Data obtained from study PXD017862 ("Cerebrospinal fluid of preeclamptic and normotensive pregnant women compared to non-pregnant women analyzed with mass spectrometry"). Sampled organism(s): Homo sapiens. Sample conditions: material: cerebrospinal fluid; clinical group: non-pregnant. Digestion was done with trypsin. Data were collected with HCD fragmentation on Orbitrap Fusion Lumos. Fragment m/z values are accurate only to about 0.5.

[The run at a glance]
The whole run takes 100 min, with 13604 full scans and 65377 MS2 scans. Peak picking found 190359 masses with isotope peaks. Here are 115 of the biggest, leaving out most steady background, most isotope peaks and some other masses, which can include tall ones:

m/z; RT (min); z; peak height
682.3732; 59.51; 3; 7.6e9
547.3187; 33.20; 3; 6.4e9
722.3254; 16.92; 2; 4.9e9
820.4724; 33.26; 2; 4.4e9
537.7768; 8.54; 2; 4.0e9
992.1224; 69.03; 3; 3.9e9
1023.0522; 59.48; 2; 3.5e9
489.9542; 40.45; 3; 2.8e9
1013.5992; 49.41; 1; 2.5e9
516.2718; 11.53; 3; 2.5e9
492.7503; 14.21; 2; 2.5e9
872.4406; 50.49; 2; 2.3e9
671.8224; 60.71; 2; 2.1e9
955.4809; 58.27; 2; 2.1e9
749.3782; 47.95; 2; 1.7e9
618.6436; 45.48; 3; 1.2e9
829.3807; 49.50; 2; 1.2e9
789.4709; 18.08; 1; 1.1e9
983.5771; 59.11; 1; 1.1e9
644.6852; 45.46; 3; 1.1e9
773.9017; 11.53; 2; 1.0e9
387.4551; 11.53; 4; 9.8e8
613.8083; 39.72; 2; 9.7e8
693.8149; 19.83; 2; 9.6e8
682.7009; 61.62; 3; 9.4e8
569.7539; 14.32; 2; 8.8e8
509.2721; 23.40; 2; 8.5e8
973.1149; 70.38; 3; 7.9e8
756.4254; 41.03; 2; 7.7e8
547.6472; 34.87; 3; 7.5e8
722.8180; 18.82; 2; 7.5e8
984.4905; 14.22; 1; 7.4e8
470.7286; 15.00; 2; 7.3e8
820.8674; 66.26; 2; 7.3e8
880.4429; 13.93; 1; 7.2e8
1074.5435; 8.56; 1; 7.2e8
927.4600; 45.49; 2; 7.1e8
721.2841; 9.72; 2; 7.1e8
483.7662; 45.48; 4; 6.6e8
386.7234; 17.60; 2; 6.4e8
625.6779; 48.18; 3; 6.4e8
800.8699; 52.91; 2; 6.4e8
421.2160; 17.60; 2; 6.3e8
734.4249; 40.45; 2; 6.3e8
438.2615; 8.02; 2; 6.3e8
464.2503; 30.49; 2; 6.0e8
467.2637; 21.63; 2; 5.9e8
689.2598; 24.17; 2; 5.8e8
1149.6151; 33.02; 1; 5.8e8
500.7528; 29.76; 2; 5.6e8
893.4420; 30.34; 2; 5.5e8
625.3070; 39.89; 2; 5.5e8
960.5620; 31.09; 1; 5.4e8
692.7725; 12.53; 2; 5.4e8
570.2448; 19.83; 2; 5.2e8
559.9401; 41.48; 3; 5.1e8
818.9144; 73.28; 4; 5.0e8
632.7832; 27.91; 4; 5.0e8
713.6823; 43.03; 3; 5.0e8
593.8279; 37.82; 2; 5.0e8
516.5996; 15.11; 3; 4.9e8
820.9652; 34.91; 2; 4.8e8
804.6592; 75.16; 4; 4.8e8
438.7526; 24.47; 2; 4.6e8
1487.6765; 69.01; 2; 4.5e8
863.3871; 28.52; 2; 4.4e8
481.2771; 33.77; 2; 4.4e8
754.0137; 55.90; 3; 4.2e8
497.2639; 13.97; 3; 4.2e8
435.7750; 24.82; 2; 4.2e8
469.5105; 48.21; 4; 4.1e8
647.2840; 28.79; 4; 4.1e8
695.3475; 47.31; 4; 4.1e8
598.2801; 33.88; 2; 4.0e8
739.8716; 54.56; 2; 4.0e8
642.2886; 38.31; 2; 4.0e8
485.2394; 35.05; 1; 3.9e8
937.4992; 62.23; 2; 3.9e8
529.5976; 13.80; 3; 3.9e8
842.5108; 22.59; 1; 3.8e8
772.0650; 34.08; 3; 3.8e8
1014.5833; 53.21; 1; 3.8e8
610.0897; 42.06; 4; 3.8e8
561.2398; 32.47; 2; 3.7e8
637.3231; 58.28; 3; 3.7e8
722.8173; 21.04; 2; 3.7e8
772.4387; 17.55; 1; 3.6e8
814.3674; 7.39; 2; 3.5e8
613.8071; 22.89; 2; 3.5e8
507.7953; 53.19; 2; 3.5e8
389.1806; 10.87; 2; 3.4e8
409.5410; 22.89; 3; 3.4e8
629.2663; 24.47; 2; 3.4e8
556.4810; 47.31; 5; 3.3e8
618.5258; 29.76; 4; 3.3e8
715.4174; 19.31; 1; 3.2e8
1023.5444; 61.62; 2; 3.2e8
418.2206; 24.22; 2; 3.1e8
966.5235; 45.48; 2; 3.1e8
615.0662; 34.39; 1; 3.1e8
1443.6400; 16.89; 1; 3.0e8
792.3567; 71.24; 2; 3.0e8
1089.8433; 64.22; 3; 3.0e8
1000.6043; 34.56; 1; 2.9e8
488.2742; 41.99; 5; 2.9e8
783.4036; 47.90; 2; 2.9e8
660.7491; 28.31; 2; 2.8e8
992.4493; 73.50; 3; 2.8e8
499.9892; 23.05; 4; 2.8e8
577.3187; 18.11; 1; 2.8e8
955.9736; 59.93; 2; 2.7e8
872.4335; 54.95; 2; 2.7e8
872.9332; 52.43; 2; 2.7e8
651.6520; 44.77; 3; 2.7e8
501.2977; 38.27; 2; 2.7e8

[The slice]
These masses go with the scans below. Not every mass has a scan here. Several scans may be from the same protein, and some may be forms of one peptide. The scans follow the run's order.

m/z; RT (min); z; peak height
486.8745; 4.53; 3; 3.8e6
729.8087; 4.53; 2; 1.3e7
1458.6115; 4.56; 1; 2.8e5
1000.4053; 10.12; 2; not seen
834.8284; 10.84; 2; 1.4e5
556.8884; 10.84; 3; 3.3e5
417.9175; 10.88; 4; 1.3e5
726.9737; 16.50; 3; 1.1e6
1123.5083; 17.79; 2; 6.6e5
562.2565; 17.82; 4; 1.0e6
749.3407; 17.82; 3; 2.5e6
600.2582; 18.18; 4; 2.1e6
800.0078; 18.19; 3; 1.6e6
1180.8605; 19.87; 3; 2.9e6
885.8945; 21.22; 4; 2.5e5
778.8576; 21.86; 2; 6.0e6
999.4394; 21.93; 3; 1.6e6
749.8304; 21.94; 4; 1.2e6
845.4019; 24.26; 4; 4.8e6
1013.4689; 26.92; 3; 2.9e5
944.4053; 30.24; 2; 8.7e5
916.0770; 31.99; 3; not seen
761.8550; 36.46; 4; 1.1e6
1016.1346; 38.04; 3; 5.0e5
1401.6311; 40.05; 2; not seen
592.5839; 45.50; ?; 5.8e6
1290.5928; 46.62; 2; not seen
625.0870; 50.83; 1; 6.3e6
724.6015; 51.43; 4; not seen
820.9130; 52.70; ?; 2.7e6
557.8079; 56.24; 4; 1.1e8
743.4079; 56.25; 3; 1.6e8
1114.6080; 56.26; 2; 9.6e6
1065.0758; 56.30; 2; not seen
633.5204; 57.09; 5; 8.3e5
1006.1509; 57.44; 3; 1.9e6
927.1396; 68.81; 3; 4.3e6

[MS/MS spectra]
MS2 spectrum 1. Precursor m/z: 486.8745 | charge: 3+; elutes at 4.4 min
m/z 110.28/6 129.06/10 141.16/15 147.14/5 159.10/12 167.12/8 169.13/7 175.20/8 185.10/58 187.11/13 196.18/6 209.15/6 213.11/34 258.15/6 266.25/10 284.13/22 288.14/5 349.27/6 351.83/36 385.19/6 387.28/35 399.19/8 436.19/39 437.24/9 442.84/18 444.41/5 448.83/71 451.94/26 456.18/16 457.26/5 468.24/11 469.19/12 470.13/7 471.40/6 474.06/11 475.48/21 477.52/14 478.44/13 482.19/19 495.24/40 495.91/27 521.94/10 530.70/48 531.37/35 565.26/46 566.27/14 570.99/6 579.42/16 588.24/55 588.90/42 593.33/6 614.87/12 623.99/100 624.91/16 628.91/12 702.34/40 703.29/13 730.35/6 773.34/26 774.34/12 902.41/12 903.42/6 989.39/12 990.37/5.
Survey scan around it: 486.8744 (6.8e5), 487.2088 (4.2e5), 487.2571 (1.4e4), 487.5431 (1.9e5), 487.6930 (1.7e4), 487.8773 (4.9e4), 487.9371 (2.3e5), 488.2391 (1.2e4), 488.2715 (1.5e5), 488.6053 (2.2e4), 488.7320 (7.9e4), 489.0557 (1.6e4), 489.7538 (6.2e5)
Suggested sequence: DPADASEAHESSSR
Estimated probability: 0.99
From: Secretogranin-1 (CHGB, P05060)
Peak identities:
a2	185.10
b2	213.11
b3	284.13
y3	349.27
y6 2+	351.83
y7 2+	387.28
b4	399.19
y4	436.19
y4 isotope	437.24
y13 3+	448.83
y8 2+	451.94
y9 2+	495.24
y10-H2O 2+	521.94
y10 2+	530.70
y5	565.26
y5 isotope	566.27
y11-H2O 2+	579.42
y11 2+	588.24
y12-H2O 2+	614.87
y12 2+	623.99
y6	702.34
y6 isotope	703.29
y7	773.34
y7 isotope	774.34
y8	902.41
y8 isotope	903.42
y9	989.39
y9 isotope	990.37

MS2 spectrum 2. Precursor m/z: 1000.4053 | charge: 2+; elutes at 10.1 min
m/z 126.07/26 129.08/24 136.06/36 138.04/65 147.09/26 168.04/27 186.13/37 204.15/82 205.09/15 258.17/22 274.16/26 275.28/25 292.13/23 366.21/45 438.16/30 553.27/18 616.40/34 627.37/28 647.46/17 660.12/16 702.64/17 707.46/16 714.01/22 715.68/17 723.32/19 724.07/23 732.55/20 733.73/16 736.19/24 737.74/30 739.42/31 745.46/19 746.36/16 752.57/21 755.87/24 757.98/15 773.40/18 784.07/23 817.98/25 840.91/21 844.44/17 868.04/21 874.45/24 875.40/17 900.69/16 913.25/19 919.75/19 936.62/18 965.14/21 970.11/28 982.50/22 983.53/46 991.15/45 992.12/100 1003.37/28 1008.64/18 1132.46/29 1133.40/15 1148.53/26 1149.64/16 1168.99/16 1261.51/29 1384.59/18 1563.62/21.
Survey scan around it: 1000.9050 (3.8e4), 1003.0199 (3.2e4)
Suggested sequence: SQREDEEEEEGEN(deam)YQK
Estimated probability: 0.80
Next best: SQREDEEEEEGENYQ(deam)K, 0.15
From: Secretogranin-1 (CHGB, P05060)
Peak identities under the best match:
y1-H2O	129.08
immonium Y	136.06
y1	147.09
y2-NH3	258.17
y3	438.16
y4	553.27
b5	616.40
y6	739.42
b6	745.46
b7	874.45
b7 isotope	875.40
precursor-H2O 2+	991.15
b8	1003.37
b9	1132.46
b9 isotope	1133.40
b10	1261.51
y11	1384.59

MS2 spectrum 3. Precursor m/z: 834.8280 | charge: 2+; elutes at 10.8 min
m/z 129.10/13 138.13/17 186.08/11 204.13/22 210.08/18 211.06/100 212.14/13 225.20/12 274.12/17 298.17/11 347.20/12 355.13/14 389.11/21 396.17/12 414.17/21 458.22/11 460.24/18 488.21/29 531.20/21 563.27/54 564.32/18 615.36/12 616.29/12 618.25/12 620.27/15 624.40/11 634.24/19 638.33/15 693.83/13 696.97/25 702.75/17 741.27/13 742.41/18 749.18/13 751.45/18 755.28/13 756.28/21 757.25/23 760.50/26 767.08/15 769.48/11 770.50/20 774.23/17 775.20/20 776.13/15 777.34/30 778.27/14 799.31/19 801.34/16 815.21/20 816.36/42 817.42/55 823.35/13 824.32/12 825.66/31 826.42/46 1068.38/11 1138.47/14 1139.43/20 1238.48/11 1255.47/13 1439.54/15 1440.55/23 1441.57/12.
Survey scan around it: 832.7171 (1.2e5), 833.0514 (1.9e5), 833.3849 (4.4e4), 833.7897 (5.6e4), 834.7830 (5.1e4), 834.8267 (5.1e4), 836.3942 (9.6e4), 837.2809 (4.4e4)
Suggested sequence: EFHSHEFHSHEDM
Estimated probability: 0.99
From: Osteopontin (SPP1, P10451)
Peak identities:
b3-H2O	396.17
b3	414.17
y4	531.20
y5	618.25
b5-H2O	620.27
b5	638.33
y11 2+	696.97
b6-H2O	749.18
y6	755.28
b12 2+	760.50
y12 2+	770.50
precursor-H2O 2+	825.66
b9	1138.47
y10	1255.47

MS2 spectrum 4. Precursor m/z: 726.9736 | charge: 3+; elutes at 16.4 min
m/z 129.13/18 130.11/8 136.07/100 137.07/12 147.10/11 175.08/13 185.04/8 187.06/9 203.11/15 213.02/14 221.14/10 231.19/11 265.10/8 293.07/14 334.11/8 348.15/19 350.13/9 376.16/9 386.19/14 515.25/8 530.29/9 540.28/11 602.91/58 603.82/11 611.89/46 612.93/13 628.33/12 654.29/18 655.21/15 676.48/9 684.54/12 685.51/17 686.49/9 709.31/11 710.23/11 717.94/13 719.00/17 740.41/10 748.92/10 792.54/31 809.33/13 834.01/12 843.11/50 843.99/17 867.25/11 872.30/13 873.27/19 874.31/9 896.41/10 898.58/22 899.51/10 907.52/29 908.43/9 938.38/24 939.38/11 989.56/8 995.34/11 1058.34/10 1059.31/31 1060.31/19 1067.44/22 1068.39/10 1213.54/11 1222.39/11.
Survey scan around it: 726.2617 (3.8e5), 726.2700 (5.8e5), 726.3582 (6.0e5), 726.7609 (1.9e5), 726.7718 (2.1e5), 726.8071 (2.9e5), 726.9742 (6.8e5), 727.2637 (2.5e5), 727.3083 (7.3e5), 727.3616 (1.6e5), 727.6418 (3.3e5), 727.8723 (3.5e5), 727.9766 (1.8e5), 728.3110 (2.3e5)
Suggested sequence: DSYETSQLDDQ(deam)SAETHSHK
Estimated probability: 0.60
Next best: DSYETSQ(deam)LDDQSAETHSHK, 0.30
From: Osteopontin (SPP1, P10451)
Peak identities under the best match:
y1-H2O	129.13
immonium Y	136.07
y1	147.10
a2	175.08
b2-H2O	185.04
b2	203.11
b3-H2O	348.15
y11 2+	628.33
y13 2+	748.92
y14 2+	792.54
y7	809.33
y15 2+	843.11
y8	896.41
y16 2+	907.52

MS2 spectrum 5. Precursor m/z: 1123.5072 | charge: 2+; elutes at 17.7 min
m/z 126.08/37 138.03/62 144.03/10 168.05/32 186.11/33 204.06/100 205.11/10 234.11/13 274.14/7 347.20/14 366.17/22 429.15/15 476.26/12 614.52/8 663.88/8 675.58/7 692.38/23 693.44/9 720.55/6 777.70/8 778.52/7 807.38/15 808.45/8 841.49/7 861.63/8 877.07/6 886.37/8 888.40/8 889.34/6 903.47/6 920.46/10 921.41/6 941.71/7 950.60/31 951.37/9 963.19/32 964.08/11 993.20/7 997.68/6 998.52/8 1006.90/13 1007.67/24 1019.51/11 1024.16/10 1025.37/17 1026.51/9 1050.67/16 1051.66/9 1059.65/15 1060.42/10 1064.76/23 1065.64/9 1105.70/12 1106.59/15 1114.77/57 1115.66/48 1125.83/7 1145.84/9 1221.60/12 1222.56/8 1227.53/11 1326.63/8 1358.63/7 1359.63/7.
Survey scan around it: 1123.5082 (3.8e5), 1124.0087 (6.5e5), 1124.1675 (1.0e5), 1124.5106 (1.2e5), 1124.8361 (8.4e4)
Suggested sequence: KANDESNEHSDVIDSQ(deam)ELSK
Estimated probability: 0.95
From: Osteopontin (SPP1, P10451)
Peak identities:
y2	234.11
y3	347.20
b4	429.15
y4	476.26
b12 2+	663.88
y6	692.38
y6 isotope	693.44
b13 2+	720.55
y7	807.38
y7 isotope	808.45
b8	888.40
y8-NH3	903.47
y8	920.46
y8 isotope	921.41
b17 2+	950.60
b18 2+	1006.90
y9	1019.51
y18 2+	1024.16
b9	1025.37
b9 isotope	1026.51
b19 2+ or y19-H2O 2+	1050.67
y19 2+	1059.65
precursor-H2O 2+	1114.77
y11	1221.60
y11 isotope	1222.56
b11	1227.53
b12	1326.63
y12	1358.63
y12 isotope	1359.63

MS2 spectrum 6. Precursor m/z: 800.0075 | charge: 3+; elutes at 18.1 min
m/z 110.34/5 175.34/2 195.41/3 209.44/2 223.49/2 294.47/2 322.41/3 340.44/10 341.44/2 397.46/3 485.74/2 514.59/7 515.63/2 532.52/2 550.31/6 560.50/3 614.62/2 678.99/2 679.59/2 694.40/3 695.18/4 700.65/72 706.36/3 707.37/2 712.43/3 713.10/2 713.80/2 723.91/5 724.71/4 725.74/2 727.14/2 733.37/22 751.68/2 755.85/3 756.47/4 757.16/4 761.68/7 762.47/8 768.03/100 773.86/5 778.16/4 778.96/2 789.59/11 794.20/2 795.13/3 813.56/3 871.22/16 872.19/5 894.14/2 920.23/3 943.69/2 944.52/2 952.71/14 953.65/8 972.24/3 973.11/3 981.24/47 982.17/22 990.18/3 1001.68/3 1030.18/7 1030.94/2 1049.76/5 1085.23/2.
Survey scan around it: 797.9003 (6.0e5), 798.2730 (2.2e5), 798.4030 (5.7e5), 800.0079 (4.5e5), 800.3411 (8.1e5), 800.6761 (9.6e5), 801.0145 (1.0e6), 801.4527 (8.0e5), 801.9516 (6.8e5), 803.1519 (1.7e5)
Suggested sequence: MAHGYGEES(ph)EEERGLEPGKGR
Estimated probability: 0.98
From: Secretogranin-1 (CHGB, P05060)
Peak identities:
immonium H	110.34
b3	340.44
b4	397.46
y5	514.59
y5 isotope	515.63
b5	560.50
y13 2+	762.47
y14-H3PO4 2+	778.16
y16-H3PO4 2+	871.22
y16 2+	920.23
y9-NH3 or y17-H3PO4 2+	952.71
y18-H3PO4 2+	981.24
y17 2+	1001.68
y18 2+	1030.18
y19-H3PO4 2+	1049.76

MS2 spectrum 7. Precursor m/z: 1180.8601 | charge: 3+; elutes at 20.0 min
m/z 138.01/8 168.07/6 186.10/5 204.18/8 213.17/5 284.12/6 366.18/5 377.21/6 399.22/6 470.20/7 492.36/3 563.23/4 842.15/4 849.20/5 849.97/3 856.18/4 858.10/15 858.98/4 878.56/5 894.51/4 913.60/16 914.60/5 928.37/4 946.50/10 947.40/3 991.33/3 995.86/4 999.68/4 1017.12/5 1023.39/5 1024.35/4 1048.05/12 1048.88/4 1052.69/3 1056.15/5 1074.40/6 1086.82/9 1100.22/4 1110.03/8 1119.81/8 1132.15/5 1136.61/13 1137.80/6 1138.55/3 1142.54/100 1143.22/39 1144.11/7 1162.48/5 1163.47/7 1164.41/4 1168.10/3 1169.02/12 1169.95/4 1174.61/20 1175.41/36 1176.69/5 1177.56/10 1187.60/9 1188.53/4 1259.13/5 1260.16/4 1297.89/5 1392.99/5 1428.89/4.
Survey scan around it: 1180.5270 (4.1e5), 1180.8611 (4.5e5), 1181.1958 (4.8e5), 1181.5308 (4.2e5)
Suggested sequence: DPADASEAHESSSRGEAGAPGEEDIQGPTKADTEK isolated at M+1
Estimated probability: 0.90
From: Secretogranin-1 (CHGB, P05060)
Peak identities:
b2	213.17
b3	284.12
y3	377.21
b4	399.22
b5	470.20
y4	492.36
y5	563.23
y16 2+	858.10
b19 2+	913.60
y9	946.50
y9 isotope	947.40
b10	1023.39
y31 3+	1048.05
y10	1074.40
y33 3+	1110.03
b23 2+ or y22-H2O 2+	1119.81
y34-NH3 3+ or y34-H2O 3+	1136.61
y34 3+	1142.54
precursor-H2O 3+	1174.61
y11	1187.60
y11 isotope	1188.53
y25 2+	1259.13

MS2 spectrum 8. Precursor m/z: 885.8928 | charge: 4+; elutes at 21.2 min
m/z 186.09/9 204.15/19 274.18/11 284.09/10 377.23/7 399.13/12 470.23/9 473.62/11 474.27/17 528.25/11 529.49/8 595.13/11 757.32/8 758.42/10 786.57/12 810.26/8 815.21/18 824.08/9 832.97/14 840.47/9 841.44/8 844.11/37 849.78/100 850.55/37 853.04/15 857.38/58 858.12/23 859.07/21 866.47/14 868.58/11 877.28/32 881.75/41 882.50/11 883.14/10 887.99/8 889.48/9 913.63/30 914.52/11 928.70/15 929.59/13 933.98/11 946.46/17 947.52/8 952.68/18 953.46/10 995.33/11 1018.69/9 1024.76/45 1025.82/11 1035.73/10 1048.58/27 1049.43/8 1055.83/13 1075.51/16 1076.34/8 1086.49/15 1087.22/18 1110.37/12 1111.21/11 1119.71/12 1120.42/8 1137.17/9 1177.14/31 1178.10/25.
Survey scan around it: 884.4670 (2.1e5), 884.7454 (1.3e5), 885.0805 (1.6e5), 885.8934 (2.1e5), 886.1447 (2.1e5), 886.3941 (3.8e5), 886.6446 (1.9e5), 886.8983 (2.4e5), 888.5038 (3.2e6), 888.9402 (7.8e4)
Suggested sequence: DPADASEAHESSSRGEAGAPGEEDIQ(deam)GPTKADTEK
Estimated probability: 0.85
From: Secretogranin-1 (CHGB, P05060)
Peak identities:
b3	284.09
y3	377.23
b4	399.13
b5	470.23
b8	757.32
b17-H2O 2+ or y25 3+	840.47
b17 2+	849.78
precursor-H2O 4+	881.75
y8	889.48
b19 2+	913.63
y9	946.46
y9 isotope	947.52
y30 3+	1024.76
y10	1075.51
y10 isotope	1076.34
b11 or y33 3+	1110.37
b23 2+	1119.71
b24 2+	1177.14

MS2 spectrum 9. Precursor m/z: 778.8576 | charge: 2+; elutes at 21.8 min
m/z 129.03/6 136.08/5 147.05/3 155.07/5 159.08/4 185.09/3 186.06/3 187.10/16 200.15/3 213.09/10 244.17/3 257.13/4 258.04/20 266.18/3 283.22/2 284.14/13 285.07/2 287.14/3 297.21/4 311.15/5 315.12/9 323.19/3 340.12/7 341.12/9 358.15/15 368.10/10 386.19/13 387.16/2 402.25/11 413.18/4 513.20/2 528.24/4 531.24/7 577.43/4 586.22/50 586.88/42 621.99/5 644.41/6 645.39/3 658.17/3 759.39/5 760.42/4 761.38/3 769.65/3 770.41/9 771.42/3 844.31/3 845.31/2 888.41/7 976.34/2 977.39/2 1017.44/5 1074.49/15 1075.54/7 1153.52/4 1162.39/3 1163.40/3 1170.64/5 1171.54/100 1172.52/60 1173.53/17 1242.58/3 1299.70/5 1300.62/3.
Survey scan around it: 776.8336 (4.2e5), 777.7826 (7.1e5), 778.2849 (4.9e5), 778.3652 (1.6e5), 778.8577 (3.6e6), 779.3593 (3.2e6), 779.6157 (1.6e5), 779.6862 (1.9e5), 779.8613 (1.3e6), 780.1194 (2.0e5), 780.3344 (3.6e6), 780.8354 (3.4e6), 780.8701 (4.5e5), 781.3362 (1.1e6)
Suggested sequence: GEAGAPGEEDIQ(deam)GPTK
Estimated probability: 0.98
From: Secretogranin-1 (CHGB, P05060)
Peak identities:
y1-H2O	129.03
y1	147.05
a2	159.08
b2	187.10
b3	258.04
a4	287.14
b4-H2O	297.21
b4	315.12
a5	358.15
b5-H2O	368.10
b5	386.19
b5 isotope	387.16
y4	402.25
y5-H2O	513.20
y5	531.24
y11 2+	586.22
y6	644.41
y6 isotope	645.39
y7	759.39
y8	888.41
y9	1017.44
y10	1074.49
y10 isotope	1075.54
y11-H2O	1153.52
y11	1171.54
y11 isotope	1172.52
y12	1242.58
y13	1299.70
y13 isotope	1300.62

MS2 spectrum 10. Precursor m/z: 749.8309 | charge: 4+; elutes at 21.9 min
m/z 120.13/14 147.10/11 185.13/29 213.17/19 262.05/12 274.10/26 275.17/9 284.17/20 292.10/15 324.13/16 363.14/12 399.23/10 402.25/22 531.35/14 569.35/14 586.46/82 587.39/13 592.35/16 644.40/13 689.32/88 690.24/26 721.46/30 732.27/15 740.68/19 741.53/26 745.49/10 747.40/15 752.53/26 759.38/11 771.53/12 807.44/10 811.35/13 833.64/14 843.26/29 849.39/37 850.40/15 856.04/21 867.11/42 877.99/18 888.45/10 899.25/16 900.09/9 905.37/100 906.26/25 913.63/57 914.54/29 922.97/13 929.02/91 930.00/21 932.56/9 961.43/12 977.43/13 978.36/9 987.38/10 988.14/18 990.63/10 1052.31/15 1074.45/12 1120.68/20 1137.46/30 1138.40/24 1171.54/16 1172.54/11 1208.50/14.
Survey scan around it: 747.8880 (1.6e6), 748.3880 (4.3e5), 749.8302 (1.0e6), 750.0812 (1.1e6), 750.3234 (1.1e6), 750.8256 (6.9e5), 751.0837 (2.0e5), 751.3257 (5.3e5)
Relative to scan 8, the neutral mass is about 544.25 Da lighter. The peaks in common include that scan's b3, b4, b17 2+ and b19 2+. Shifted by that mass, divided by the ion's charge: scan 8's b8 to 213.17 (b2 here), y9 to 402.25 (y4 here), y10 to 531.35 (y5 here), y30 3+ to 843.26 (y25 3+ here).
Suggested sequence: DPADASEAHESSSRGEAGAPGEEDIQ(deam)GPTK
Estimated probability: 0.98
From: Secretogranin-1 (CHGB, P05060)
Peak identities:
y1	147.10
a2	185.13
b2	213.17
b3	284.17
b4	399.23
y4	402.25
y5	531.35
y11 2+	586.46
y6	644.40
precursor-H2O 4+	745.49
y7	759.38
y25 3+	843.26
b17 2+	849.39
y26 3+	867.11
b18 2+	877.99
y8	888.45
y27 3+	905.37
b19 2+	913.63
y28 3+	929.02
y20 2+	987.38
b21 2+	990.63
y21 2+	1052.31
y10	1074.45
y22 2+	1120.68
y11	1171.54
y11 isotope	1172.54

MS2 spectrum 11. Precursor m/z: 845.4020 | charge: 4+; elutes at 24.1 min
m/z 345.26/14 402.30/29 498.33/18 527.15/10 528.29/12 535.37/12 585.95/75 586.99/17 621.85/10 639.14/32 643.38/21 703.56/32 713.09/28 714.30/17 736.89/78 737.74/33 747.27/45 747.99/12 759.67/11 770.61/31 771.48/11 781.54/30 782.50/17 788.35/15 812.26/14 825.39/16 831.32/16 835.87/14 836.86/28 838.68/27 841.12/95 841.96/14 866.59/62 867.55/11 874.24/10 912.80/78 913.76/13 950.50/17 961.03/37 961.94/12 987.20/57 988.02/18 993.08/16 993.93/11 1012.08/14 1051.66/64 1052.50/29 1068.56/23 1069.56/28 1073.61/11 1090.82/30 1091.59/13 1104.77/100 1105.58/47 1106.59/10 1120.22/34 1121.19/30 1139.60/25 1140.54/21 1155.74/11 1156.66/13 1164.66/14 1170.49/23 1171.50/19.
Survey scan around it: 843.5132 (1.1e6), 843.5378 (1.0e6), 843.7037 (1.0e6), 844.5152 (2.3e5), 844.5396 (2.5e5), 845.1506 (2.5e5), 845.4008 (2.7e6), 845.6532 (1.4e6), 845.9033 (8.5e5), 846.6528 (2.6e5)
Suggested sequence: LLRDPADASEAHESSSRGEAGAPGEEDIQGPTK isolated at M+1
Estimated probability: 0.90
From: Secretogranin-1 (CHGB, P05060)
Peak identities:
y3	345.26
y4	402.30
b4	498.33
y11 2+	585.95
b12 2+	639.14
y6	643.38
b13 2+	703.56
b22 3+	736.89
y22 3+ or b14 2+	747.27
b7	781.54
b7 isotope	782.50
b25 3+	831.32
y26 3+	866.59
b27 3+	912.80
y29 3+	961.03
y20 2+	987.20
b30 3+	1012.08
y21 2+	1051.66
b10	1068.56
y10	1073.61
b22 2+	1104.77
y22 2+	1120.22
b11	1139.60
b11 isotope	1140.54
y23 2+	1155.74
y11	1170.49
y11 isotope	1171.50

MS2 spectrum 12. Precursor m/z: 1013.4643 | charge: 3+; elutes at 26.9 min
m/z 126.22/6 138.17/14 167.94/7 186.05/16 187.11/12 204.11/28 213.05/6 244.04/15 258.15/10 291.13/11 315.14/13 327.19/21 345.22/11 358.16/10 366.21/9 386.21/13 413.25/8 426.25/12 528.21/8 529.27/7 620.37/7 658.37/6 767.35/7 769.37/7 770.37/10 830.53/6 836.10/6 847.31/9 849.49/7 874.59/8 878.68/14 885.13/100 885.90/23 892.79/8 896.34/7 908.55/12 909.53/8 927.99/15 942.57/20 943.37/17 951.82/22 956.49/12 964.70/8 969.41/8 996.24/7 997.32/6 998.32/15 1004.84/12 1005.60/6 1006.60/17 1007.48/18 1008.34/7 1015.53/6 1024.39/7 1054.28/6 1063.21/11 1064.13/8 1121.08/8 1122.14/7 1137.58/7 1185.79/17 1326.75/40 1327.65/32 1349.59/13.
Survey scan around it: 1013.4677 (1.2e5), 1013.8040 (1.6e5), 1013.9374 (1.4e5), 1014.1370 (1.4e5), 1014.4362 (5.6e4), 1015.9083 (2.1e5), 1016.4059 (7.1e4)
Relative to scan 9, this peptide measures about 1481.67 Da heavier. Recurring here: that scan's b3, b4 and b5. Moved by the same mass, divided by the ion's charge: scan 9's y11 2+ to 1326.75 (y25 2+ here).
Suggested sequence: GEAGAPGEEDIQ(deam)GPTKADTEKWAEGGGHSR
Estimated probability: 0.55
Next best: GEAGAPGEEDIQGPTKADTEKWAEGGGHSR isolated at M+1, 0.20
From: Secretogranin-1 (CHGB, P05060), if the peptide is right
Peak identities under the best match:
y2-H2O	244.04
b3	258.15
b4	315.14
a5	358.16
b5	386.21
y8	770.37
y25 3+	885.13
y27 3+	927.99
y18 2+	942.57
y28 3+	951.82
y9	956.49
y21 2+	1121.08
b12-H2O	1137.58
y22 2+	1185.79
y25 2+	1326.75

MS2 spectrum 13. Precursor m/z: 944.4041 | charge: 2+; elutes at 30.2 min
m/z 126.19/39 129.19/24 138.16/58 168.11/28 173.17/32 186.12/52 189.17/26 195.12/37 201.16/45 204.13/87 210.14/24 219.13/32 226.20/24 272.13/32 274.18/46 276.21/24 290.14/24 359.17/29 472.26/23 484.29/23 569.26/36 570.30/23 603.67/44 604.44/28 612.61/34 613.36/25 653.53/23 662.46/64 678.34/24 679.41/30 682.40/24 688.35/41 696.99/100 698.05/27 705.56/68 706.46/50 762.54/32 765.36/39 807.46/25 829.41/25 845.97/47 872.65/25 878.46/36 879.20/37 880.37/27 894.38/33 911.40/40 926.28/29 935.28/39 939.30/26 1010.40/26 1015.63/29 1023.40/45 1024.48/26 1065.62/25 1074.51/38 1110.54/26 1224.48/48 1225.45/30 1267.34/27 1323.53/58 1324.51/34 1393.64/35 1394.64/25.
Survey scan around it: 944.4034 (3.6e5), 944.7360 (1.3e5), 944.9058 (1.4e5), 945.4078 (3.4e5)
Suggested sequence: GHPQEESEESNVSMASLG
Estimated probability: 0.99
From: Secretogranin-1 (CHGB, P05060)
Peak identities:
y2	189.17
b2	195.12
y3	276.21
b12 2+	662.46
b6	678.34
b7	765.36
b8	894.38
precursor-H2O 2+	935.28
b9	1023.40
b9 isotope	1024.48
b10	1110.54
b11	1224.48
b11 isotope	1225.45
b12	1323.53
b12 isotope	1324.51

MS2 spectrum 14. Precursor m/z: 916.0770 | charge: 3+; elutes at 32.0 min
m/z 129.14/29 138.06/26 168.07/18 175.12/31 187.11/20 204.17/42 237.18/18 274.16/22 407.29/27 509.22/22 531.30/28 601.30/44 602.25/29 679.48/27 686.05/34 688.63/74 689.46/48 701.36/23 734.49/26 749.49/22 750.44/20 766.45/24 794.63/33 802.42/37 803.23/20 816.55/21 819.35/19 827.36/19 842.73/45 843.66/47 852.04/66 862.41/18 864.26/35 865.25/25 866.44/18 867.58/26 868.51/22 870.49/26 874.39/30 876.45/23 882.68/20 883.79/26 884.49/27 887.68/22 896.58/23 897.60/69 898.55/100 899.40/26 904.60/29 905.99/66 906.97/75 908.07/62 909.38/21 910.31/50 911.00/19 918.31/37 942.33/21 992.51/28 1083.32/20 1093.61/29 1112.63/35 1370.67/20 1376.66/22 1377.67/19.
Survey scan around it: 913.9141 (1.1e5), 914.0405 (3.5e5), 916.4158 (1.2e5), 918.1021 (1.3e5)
Suggested sequence: GEDSSEEKHLEEPGETQN(deam)AFLNER
Estimated probability: 0.55
Next best: GEDSSEEKHLEEPGETQNAFLN(deam)ER, 0.20; GEDSSEEKHLEEPGETQ(deam)NAFLNER, 0.05
From: Secretogranin-1 (CHGB, P05060)
Peak identities under the best match:
y1	175.12
b2	187.11
a3	274.16
b14 3+	509.22
y4	531.30
b12 2+	686.05
y12 2+	688.63
b13 2+	734.49
y6	749.49
b15 2+	827.36
b8	862.41
y7	864.26
y7 isotope	865.25
y15 2+	874.39
precursor-H2O 3+	910.31
b17 2+	942.33
y8	992.51
y9	1093.61
b10	1112.63
b12	1370.67
y12	1376.66
y12 isotope	1377.67

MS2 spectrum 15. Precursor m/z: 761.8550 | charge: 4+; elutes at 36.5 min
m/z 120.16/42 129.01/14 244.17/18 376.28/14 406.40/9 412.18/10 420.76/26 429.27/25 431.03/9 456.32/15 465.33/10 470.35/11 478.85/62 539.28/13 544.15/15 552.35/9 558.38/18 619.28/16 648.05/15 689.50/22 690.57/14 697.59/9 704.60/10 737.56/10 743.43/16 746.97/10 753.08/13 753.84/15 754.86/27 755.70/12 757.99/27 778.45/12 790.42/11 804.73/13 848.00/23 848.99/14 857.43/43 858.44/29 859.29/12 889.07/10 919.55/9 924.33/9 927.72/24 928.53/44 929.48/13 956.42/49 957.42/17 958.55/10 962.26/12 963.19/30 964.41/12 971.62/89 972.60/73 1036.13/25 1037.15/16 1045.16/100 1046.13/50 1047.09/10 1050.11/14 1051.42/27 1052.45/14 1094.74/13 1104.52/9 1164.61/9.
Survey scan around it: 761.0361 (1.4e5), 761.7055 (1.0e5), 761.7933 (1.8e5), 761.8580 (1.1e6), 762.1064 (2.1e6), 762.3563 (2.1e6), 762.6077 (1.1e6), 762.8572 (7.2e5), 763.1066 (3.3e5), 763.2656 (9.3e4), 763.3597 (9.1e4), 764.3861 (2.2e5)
Suggested sequence: SRWQQGNVFSC(cam)SVMHEALHNHYTQK
Estimated probability: 0.99
From: Immunoglobulin gamma-1 heavy chain (P0DOX5) (or a close relative)
Peak identities:
immonium F	120.16
b2	244.17
y3	376.28
b3-H2O	412.18
b7 2+	429.27
b8 2+	478.85
y4	539.28
b9 2+	552.35
b4	558.38
y15 3+	619.28
y11 2+	689.50
b6	743.43
y12 2+	754.86
y6	790.42
y13 2+	804.73
y14 2+	848.00
b7	857.43
b7 isotope	858.44
b23 3+	924.33
b8	956.42
b8 isotope	957.42
y16 2+	971.62
y17 2+	1045.16
y18 2+	1094.74

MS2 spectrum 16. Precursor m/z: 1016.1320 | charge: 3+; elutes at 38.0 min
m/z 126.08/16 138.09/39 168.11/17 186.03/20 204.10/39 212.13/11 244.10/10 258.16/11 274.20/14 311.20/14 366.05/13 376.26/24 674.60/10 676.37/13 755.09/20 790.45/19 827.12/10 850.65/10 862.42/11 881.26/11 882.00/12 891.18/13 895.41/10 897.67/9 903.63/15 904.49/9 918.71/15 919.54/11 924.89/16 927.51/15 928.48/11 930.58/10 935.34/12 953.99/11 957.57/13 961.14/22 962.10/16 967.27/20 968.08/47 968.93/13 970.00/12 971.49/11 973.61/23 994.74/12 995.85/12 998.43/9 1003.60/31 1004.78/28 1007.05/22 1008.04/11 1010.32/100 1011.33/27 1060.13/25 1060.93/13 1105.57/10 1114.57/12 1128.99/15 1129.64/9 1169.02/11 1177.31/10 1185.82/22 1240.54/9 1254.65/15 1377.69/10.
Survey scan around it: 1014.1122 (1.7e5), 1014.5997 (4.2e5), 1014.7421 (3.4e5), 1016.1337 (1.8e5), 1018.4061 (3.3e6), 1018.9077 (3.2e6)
Suggested sequence: SRWQQGN(deam)VFSC(cam)SVMHEALHNHYTQK isolated at M+1
Estimated probability: 0.55
Next best: SRWQ(deam)QGNVFSC(cam)SVMHEALHNHYTQK isolated at M+1, 0.20; SRWQEGNVFSC(cam)SVMHEALHNHYTQK isolated at M+1, 0.10
From: Immunoglobulin gamma-1 heavy chain (P0DOX5) (or a close relative), if the peptide is right
Peak identities under the best match:
y2 2+	138.09
b2	244.10
y2-NH3	258.16
y3	376.26
y5	676.37
y12 2+	755.09
y6	790.45
b15 2+	903.63
y7	927.51
y7 isotope	928.48
b8	957.57
b16 2+	968.08
y16 2+	971.49
b17 2+	1003.60
b18 2+	1060.13
b19 2+	1128.99
b20 2+	1185.82
y10	1240.54
y11	1377.69

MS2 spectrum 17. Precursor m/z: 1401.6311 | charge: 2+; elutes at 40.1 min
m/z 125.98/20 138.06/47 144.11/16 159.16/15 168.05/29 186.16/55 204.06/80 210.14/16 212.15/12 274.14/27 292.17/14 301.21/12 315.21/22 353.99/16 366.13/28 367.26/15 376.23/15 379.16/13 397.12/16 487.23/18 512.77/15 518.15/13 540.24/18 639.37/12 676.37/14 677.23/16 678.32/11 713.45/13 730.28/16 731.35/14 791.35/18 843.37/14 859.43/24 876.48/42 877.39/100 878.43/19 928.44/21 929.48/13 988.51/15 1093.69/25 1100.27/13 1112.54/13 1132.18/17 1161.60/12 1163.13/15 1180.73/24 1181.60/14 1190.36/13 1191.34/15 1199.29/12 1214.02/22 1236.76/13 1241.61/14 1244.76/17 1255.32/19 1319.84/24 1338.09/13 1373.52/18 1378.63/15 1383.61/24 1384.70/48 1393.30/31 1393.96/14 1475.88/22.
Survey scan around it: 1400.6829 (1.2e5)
Suggested sequence: WQQGNVFSC(cam)SVMHEALHN(deam)HYTQK
Estimated probability: 0.50
Next best: WQQGNVFSC(cam)SVMHEALHNHYTQ(deam)K, 0.30
From: Immunoglobulin gamma-1 heavy chain (P0DOX5) (or a close relative), if the peptide is right
Peak identities under the best match:
b2	315.21
y3	376.23
y5	676.37
b6	713.45
y6	791.35
b7-NH3	843.37
y7	928.44
y9	1112.54
y20 2+	1180.73
y10	1241.61
y21 2+	1244.76
y11	1378.63

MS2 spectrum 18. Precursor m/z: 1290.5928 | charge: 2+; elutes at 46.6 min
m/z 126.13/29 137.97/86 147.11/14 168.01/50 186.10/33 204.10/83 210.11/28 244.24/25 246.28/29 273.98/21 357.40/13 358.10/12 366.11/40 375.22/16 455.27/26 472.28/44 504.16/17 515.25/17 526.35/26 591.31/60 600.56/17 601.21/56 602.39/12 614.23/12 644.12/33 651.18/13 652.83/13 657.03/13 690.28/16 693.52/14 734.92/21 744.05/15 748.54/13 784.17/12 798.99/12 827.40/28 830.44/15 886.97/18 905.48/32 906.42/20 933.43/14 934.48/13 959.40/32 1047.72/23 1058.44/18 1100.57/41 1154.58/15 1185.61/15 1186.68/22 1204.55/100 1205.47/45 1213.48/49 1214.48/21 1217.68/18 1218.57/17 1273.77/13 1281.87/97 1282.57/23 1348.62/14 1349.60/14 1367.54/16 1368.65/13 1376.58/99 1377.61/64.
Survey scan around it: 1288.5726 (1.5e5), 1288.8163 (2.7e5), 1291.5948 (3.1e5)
Suggested sequence: ERADEPQ(deam)WSLYPSDSQVSEEVK
Estimated probability: 0.95
From: Secretogranin-1 (CHGB, P05060)
Peak identities:
y1	147.11
y2	246.28
y3	375.22
b4-NH3	455.27
b4	472.28
y4	504.16
y5	591.31
b5	601.21
b5 isotope	602.39
y6	690.28
b7	827.40
y8	905.48
y8 isotope	906.42
b9	1100.57
a10	1185.61
y11	1204.55
y11 isotope	1205.47
b10	1213.48
b10 isotope	1214.48
precursor-H2O 2+	1281.87
a11	1348.62
y12	1367.54
y12 isotope	1368.65
b11	1376.58
b11 isotope	1377.61

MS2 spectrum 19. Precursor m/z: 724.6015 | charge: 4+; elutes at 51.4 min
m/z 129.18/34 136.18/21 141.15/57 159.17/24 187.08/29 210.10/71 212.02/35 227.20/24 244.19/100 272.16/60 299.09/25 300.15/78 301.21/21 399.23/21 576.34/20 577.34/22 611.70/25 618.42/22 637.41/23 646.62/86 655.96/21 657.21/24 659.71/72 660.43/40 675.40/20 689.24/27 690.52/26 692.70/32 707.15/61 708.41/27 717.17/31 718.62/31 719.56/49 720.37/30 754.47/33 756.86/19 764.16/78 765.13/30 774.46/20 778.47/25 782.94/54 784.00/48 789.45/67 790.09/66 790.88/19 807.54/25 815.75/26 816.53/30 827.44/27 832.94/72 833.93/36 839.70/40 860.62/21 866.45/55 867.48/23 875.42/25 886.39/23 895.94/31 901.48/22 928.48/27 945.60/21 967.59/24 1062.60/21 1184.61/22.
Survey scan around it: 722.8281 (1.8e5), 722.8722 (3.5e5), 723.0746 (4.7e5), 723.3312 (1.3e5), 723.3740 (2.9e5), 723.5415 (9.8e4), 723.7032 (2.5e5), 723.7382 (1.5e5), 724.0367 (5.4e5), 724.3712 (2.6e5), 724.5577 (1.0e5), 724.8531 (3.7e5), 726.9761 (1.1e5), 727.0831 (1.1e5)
Suggested sequence: LWVMPNHQVLLGPEEDQDHIYHPQ
Estimated probability: 0.99
From: Proline-rich acidic protein 1 (PRAP1, Q96NZ9)
Peak identities:
immonium Y	136.18
immonium W	159.17
y2-NH3	227.20
y2	244.19
a2	272.16
b2	300.15
b3	399.23
y5	657.21
y12 2+	754.47
y13 2+	782.94
y20 3+	789.45
y14 2+	839.70
y22 3+	866.45
y15 2+	895.94
y23 3+	928.48
y16 2+	945.60

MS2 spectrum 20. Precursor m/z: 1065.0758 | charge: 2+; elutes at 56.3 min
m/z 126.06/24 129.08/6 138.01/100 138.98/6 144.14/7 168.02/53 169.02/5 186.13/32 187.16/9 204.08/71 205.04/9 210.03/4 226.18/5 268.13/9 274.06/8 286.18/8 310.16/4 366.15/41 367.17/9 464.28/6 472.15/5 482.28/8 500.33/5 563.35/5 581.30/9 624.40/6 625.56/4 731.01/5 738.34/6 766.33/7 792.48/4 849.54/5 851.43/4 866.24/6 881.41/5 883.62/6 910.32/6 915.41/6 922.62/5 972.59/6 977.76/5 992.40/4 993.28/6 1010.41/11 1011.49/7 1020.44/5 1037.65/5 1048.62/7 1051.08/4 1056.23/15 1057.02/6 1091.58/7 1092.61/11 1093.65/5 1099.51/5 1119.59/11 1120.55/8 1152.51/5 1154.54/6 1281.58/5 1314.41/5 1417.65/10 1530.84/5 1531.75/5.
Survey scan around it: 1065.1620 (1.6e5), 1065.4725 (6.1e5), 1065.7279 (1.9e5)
Suggested sequence: VSVLTVLHQDWLNGKEYK
Estimated probability: 0.99
From: Immunoglobulin gamma-1 heavy chain (P0DOX5) (or a close relative)
Peak identities:
y1-H2O	129.08
b3-H2O	268.13
b3	286.18
y2	310.16
b5-H2O	482.28
b5	500.33
b6-H2O	581.30
y5	624.40
y6	738.34
b8	849.54
y7	851.43
y14 2+	866.24
y15 2+	922.62
b9	977.76
y8-NH3	1020.44
y8	1037.65
precursor-H2O 2+	1056.23
b10	1092.61
b10 isotope	1093.65
y9	1152.51
y11	1417.65
y12	1530.84
y12 isotope	1531.75

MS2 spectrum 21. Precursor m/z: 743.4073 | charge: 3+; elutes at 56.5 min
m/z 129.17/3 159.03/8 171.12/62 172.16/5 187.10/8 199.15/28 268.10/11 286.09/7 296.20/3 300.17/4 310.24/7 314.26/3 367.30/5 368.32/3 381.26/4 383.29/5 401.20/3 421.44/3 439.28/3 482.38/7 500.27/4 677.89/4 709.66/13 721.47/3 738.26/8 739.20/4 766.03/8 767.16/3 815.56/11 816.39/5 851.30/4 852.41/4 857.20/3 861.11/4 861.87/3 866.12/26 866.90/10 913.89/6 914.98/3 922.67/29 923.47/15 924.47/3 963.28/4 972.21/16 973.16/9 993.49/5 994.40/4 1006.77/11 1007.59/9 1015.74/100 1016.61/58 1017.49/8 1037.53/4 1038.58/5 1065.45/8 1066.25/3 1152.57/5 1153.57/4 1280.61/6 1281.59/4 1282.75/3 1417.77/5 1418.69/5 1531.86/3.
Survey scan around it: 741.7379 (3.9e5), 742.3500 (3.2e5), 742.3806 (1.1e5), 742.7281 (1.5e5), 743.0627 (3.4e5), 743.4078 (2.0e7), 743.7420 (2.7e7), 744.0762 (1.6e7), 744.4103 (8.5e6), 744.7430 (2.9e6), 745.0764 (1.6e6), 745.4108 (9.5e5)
Against scan 20, the neutral mass is about 99.06 Da heavier. Shared peaks include scan 20's y2, y6, y7, y8, y9, y11, y14 2+ and y15 2+.
Suggested sequence: VVSVLTVLHQDWLNGKEYK
Estimated probability: 0.99
From: Immunoglobulin gamma-1 heavy chain (P0DOX5) (or a close relative)
Peak identities:
y1-H2O	129.17
immonium W	159.03
a2	171.12
b2	199.15
b3-H2O	268.10
b3	286.09
y2	310.24
b4-H2O	367.30
y3	439.28
y11 2+	709.66
y6	738.26
y6 isotope	739.20
y12 2+	766.03
y13 2+	815.56
y7	851.30
y14 2+	866.12
y15 2+	922.67
y16 2+	972.21
y17-H2O 2+	1006.77
y17 2+	1015.74
y8	1037.53
y9	1152.57
y9 isotope	1153.57
y10	1280.61
y10 isotope	1281.59
y11	1417.77
y11 isotope	1418.69

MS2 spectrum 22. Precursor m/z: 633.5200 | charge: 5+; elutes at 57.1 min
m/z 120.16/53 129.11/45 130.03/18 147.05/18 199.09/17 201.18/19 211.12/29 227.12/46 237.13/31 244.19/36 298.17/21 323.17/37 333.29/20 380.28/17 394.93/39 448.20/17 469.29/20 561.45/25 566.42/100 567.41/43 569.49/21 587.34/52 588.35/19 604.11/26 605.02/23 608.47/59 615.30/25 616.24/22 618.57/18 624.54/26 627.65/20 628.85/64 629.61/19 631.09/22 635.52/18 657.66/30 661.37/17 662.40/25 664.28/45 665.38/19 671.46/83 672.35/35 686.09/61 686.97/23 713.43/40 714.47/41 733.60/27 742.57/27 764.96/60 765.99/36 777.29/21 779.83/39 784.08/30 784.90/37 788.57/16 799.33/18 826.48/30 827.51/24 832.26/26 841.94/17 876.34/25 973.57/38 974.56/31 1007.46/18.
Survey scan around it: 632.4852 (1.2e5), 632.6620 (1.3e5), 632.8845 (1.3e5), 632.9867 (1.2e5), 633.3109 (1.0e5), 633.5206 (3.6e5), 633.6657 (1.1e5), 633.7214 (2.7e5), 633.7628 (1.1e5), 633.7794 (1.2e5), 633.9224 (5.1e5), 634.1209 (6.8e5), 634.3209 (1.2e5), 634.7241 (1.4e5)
Suggested sequence: SCDKTHTCPPCPAPELLGGPSVFLFPPKPK
Estimated probability: 0.99
From: Immunoglobulin gamma-1 heavy chain (P0DOX5) (or a close relative)
Peak identities:
immonium F	120.16
y1-H2O	129.11
y1	147.05
y2	244.19
y4	469.29
y5	566.42
y5 isotope	567.41
b11 2+	587.34
y17 3+	608.47
y11 2+	628.85
b13 2+	671.46
y13 2+	686.09
y6	713.43
y14 2+	742.57
y15 2+	799.33
y7	826.48
b8	876.34
y8	973.57

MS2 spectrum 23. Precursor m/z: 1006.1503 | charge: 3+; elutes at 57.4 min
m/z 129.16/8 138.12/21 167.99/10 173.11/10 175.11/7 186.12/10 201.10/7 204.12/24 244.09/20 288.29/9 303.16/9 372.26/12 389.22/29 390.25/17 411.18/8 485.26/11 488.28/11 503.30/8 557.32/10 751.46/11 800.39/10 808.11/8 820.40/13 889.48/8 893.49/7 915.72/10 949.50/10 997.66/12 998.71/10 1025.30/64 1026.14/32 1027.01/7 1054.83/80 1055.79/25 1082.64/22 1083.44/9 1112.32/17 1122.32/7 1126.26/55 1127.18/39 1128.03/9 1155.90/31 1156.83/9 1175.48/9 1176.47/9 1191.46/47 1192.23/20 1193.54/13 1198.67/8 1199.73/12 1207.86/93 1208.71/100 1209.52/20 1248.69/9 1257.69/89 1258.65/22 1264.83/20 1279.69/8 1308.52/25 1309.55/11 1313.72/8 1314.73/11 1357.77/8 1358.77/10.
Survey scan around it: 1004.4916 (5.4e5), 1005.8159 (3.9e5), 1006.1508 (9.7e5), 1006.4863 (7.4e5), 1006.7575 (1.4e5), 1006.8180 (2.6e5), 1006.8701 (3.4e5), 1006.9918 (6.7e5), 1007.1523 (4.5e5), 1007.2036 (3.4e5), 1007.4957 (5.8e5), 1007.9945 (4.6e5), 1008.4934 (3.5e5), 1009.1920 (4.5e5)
Suggested sequence: SSQSLVYSDGNTYLNWFQQRPGQ(deam)SPR
Estimated probability: 0.35
Next best: SSQSLVYSDGNTYLNWFQQ(deam)RPGQSPR, 0.15; SSQSLVYSDGNTYLNWFQ(deam)QRPGQSPR, 0.15; SSQSLVYSDGNTYLN(deam)WFQQRPGQSPR, 0.05
From: Immunoglobulin kappa variable 2D-30 (IGKV2D-30, A0A075B6S6) (or a close relative), if the peptide is right
Peak identities under the best match:
b3	303.16
b4-H2O	372.26
b5-H2O	485.26
y4	488.28
b5	503.30
y12 2+ or y19 3+	751.46
y13 2+	808.11
y14 2+	889.48
b9-H2O	949.50
y17 2+	1025.30
y9	1054.83
y9 isotope	1055.79
y19 2+	1126.26
y20 2+	1207.86
y21-H2O 2+	1248.69
y21 2+	1257.69
y23 2+	1357.77

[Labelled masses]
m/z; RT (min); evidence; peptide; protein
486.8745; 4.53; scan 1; DPADASEAHESSSR; CHGB
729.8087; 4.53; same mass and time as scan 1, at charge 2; DPADASEAHESSSR; CHGB
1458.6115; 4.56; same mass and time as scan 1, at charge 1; DPADASEAHESSSR; CHGB
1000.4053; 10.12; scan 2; SQREDEEEEEGEN(deam)YQK (site uncertain); CHGB
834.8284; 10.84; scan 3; EFHSHEFHSHEDM; SPP1
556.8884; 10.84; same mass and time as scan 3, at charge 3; EFHSHEFHSHEDM; SPP1
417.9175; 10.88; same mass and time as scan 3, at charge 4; EFHSHEFHSHEDM; SPP1
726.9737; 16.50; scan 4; DSYETSQLDDQ(deam)SAETHSHK (site uncertain); SPP1
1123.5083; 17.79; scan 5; KANDESNEHSDVIDSQ(deam)ELSK; SPP1
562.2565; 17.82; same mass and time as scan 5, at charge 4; KANDESNEHSDVIDSQ(deam)ELSK; SPP1
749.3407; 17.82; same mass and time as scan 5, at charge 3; KANDESNEHSDVIDSQ(deam)ELSK; SPP1
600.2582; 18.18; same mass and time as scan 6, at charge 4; MAHGYGEES(ph)EEERGLEPGKGR; CHGB
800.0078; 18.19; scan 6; MAHGYGEES(ph)EEERGLEPGKGR; CHGB
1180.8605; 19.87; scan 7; DPADASEAHESSSRGEAGAPGEEDIQGPTKADTEK isolated at M+1; CHGB
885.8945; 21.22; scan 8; DPADASEAHESSSRGEAGAPGEEDIQ(deam)GPTKADTEK; CHGB
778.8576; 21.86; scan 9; GEAGAPGEEDIQ(deam)GPTK; CHGB
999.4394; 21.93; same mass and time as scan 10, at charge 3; DPADASEAHESSSRGEAGAPGEEDIQ(deam)GPTK; CHGB
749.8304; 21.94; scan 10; DPADASEAHESSSRGEAGAPGEEDIQ(deam)GPTK; CHGB
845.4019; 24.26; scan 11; LLRDPADASEAHESSSRGEAGAPGEEDIQGPTK isolated at M+1; CHGB
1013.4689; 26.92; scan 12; GEAGAPGEEDIQ(deam)GPTKADTEKWAEGGGHSR (uncertain); CHGB, if the peptide is right
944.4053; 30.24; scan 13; GHPQEESEESNVSMASLG; CHGB
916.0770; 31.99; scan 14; GEDSSEEKHLEEPGETQN(deam)AFLNER (site uncertain); CHGB
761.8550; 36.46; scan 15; SRWQQGNVFSC(cam)SVMHEALHNHYTQK; Immunoglobulin gamma-1 heavy chain (P0DOX5) (or a close relative)
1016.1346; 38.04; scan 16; SRWQQGN(deam)VFSC(cam)SVMHEALHNHYTQK isolated at M+1 (uncertain); Immunoglobulin gamma-1 heavy chain (P0DOX5) (or a close relative), if the peptide is right
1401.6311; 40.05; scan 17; WQQGNVFSC(cam)SVMHEALHN(deam)HYTQK (uncertain); Immunoglobulin gamma-1 heavy chain (P0DOX5) (or a close relative), if the peptide is right
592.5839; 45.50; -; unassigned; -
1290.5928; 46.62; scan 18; ERADEPQ(deam)WSLYPSDSQVSEEVK; CHGB
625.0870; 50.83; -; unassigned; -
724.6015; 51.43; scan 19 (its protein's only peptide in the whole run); LWVMPNHQVLLGPEEDQDHIYHPQ; PRAP1 (rests on one peptide)
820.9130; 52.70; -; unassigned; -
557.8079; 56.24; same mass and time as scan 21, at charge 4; VVSVLTVLHQDWLNGKEYK; Immunoglobulin gamma-1 heavy chain (P0DOX5) (or a close relative)
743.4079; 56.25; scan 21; VVSVLTVLHQDWLNGKEYK; Immunoglobulin gamma-1 heavy chain (P0DOX5) (or a close relative)
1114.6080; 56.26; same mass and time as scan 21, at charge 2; VVSVLTVLHQDWLNGKEYK; Immunoglobulin gamma-1 heavy chain (P0DOX5) (or a close relative)
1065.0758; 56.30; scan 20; VSVLTVLHQDWLNGKEYK; Immunoglobulin gamma-1 heavy chain (P0DOX5) (or a close relative)
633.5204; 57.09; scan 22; SCDKTHTCPPCPAPELLGGPSVFLFPPKPK; Immunoglobulin gamma-1 heavy chain (P0DOX5) (or a close relative)
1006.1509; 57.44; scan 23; SSQSLVYSDGNTYLNWFQQRPGQ(deam)SPR (only a guess); IGKV2D-30 (or a close relative), if the peptide is right
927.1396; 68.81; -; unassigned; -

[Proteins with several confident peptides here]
- Scans 1, 2, 6, 7, 8, 9, 10, 11, 13, 14 and 18: 10 peptides of Secretogranin-1 (CHGB, P05060). These scans cover residues 85-122, 132-153, 160-175, 179-202, 305-322 and 397-417 of its 677 residues. Scan 12 may belong here too.
- Scans 3, 4 and 5: 3 peptides of Osteopontin (SPP1, P10451). These scans cover residues 223-241, 249-268 and 272-284 of its 314 residues.
- Scans 15, 20, 21 and 22: 4 peptides of Immunoglobulin gamma-1 heavy chain (P0DOX5). These scans cover residues 221-250, 304-322 and 417-441 of its 449 residues. Each could also come from a close relative. Scans 16 and 17 may belong here too.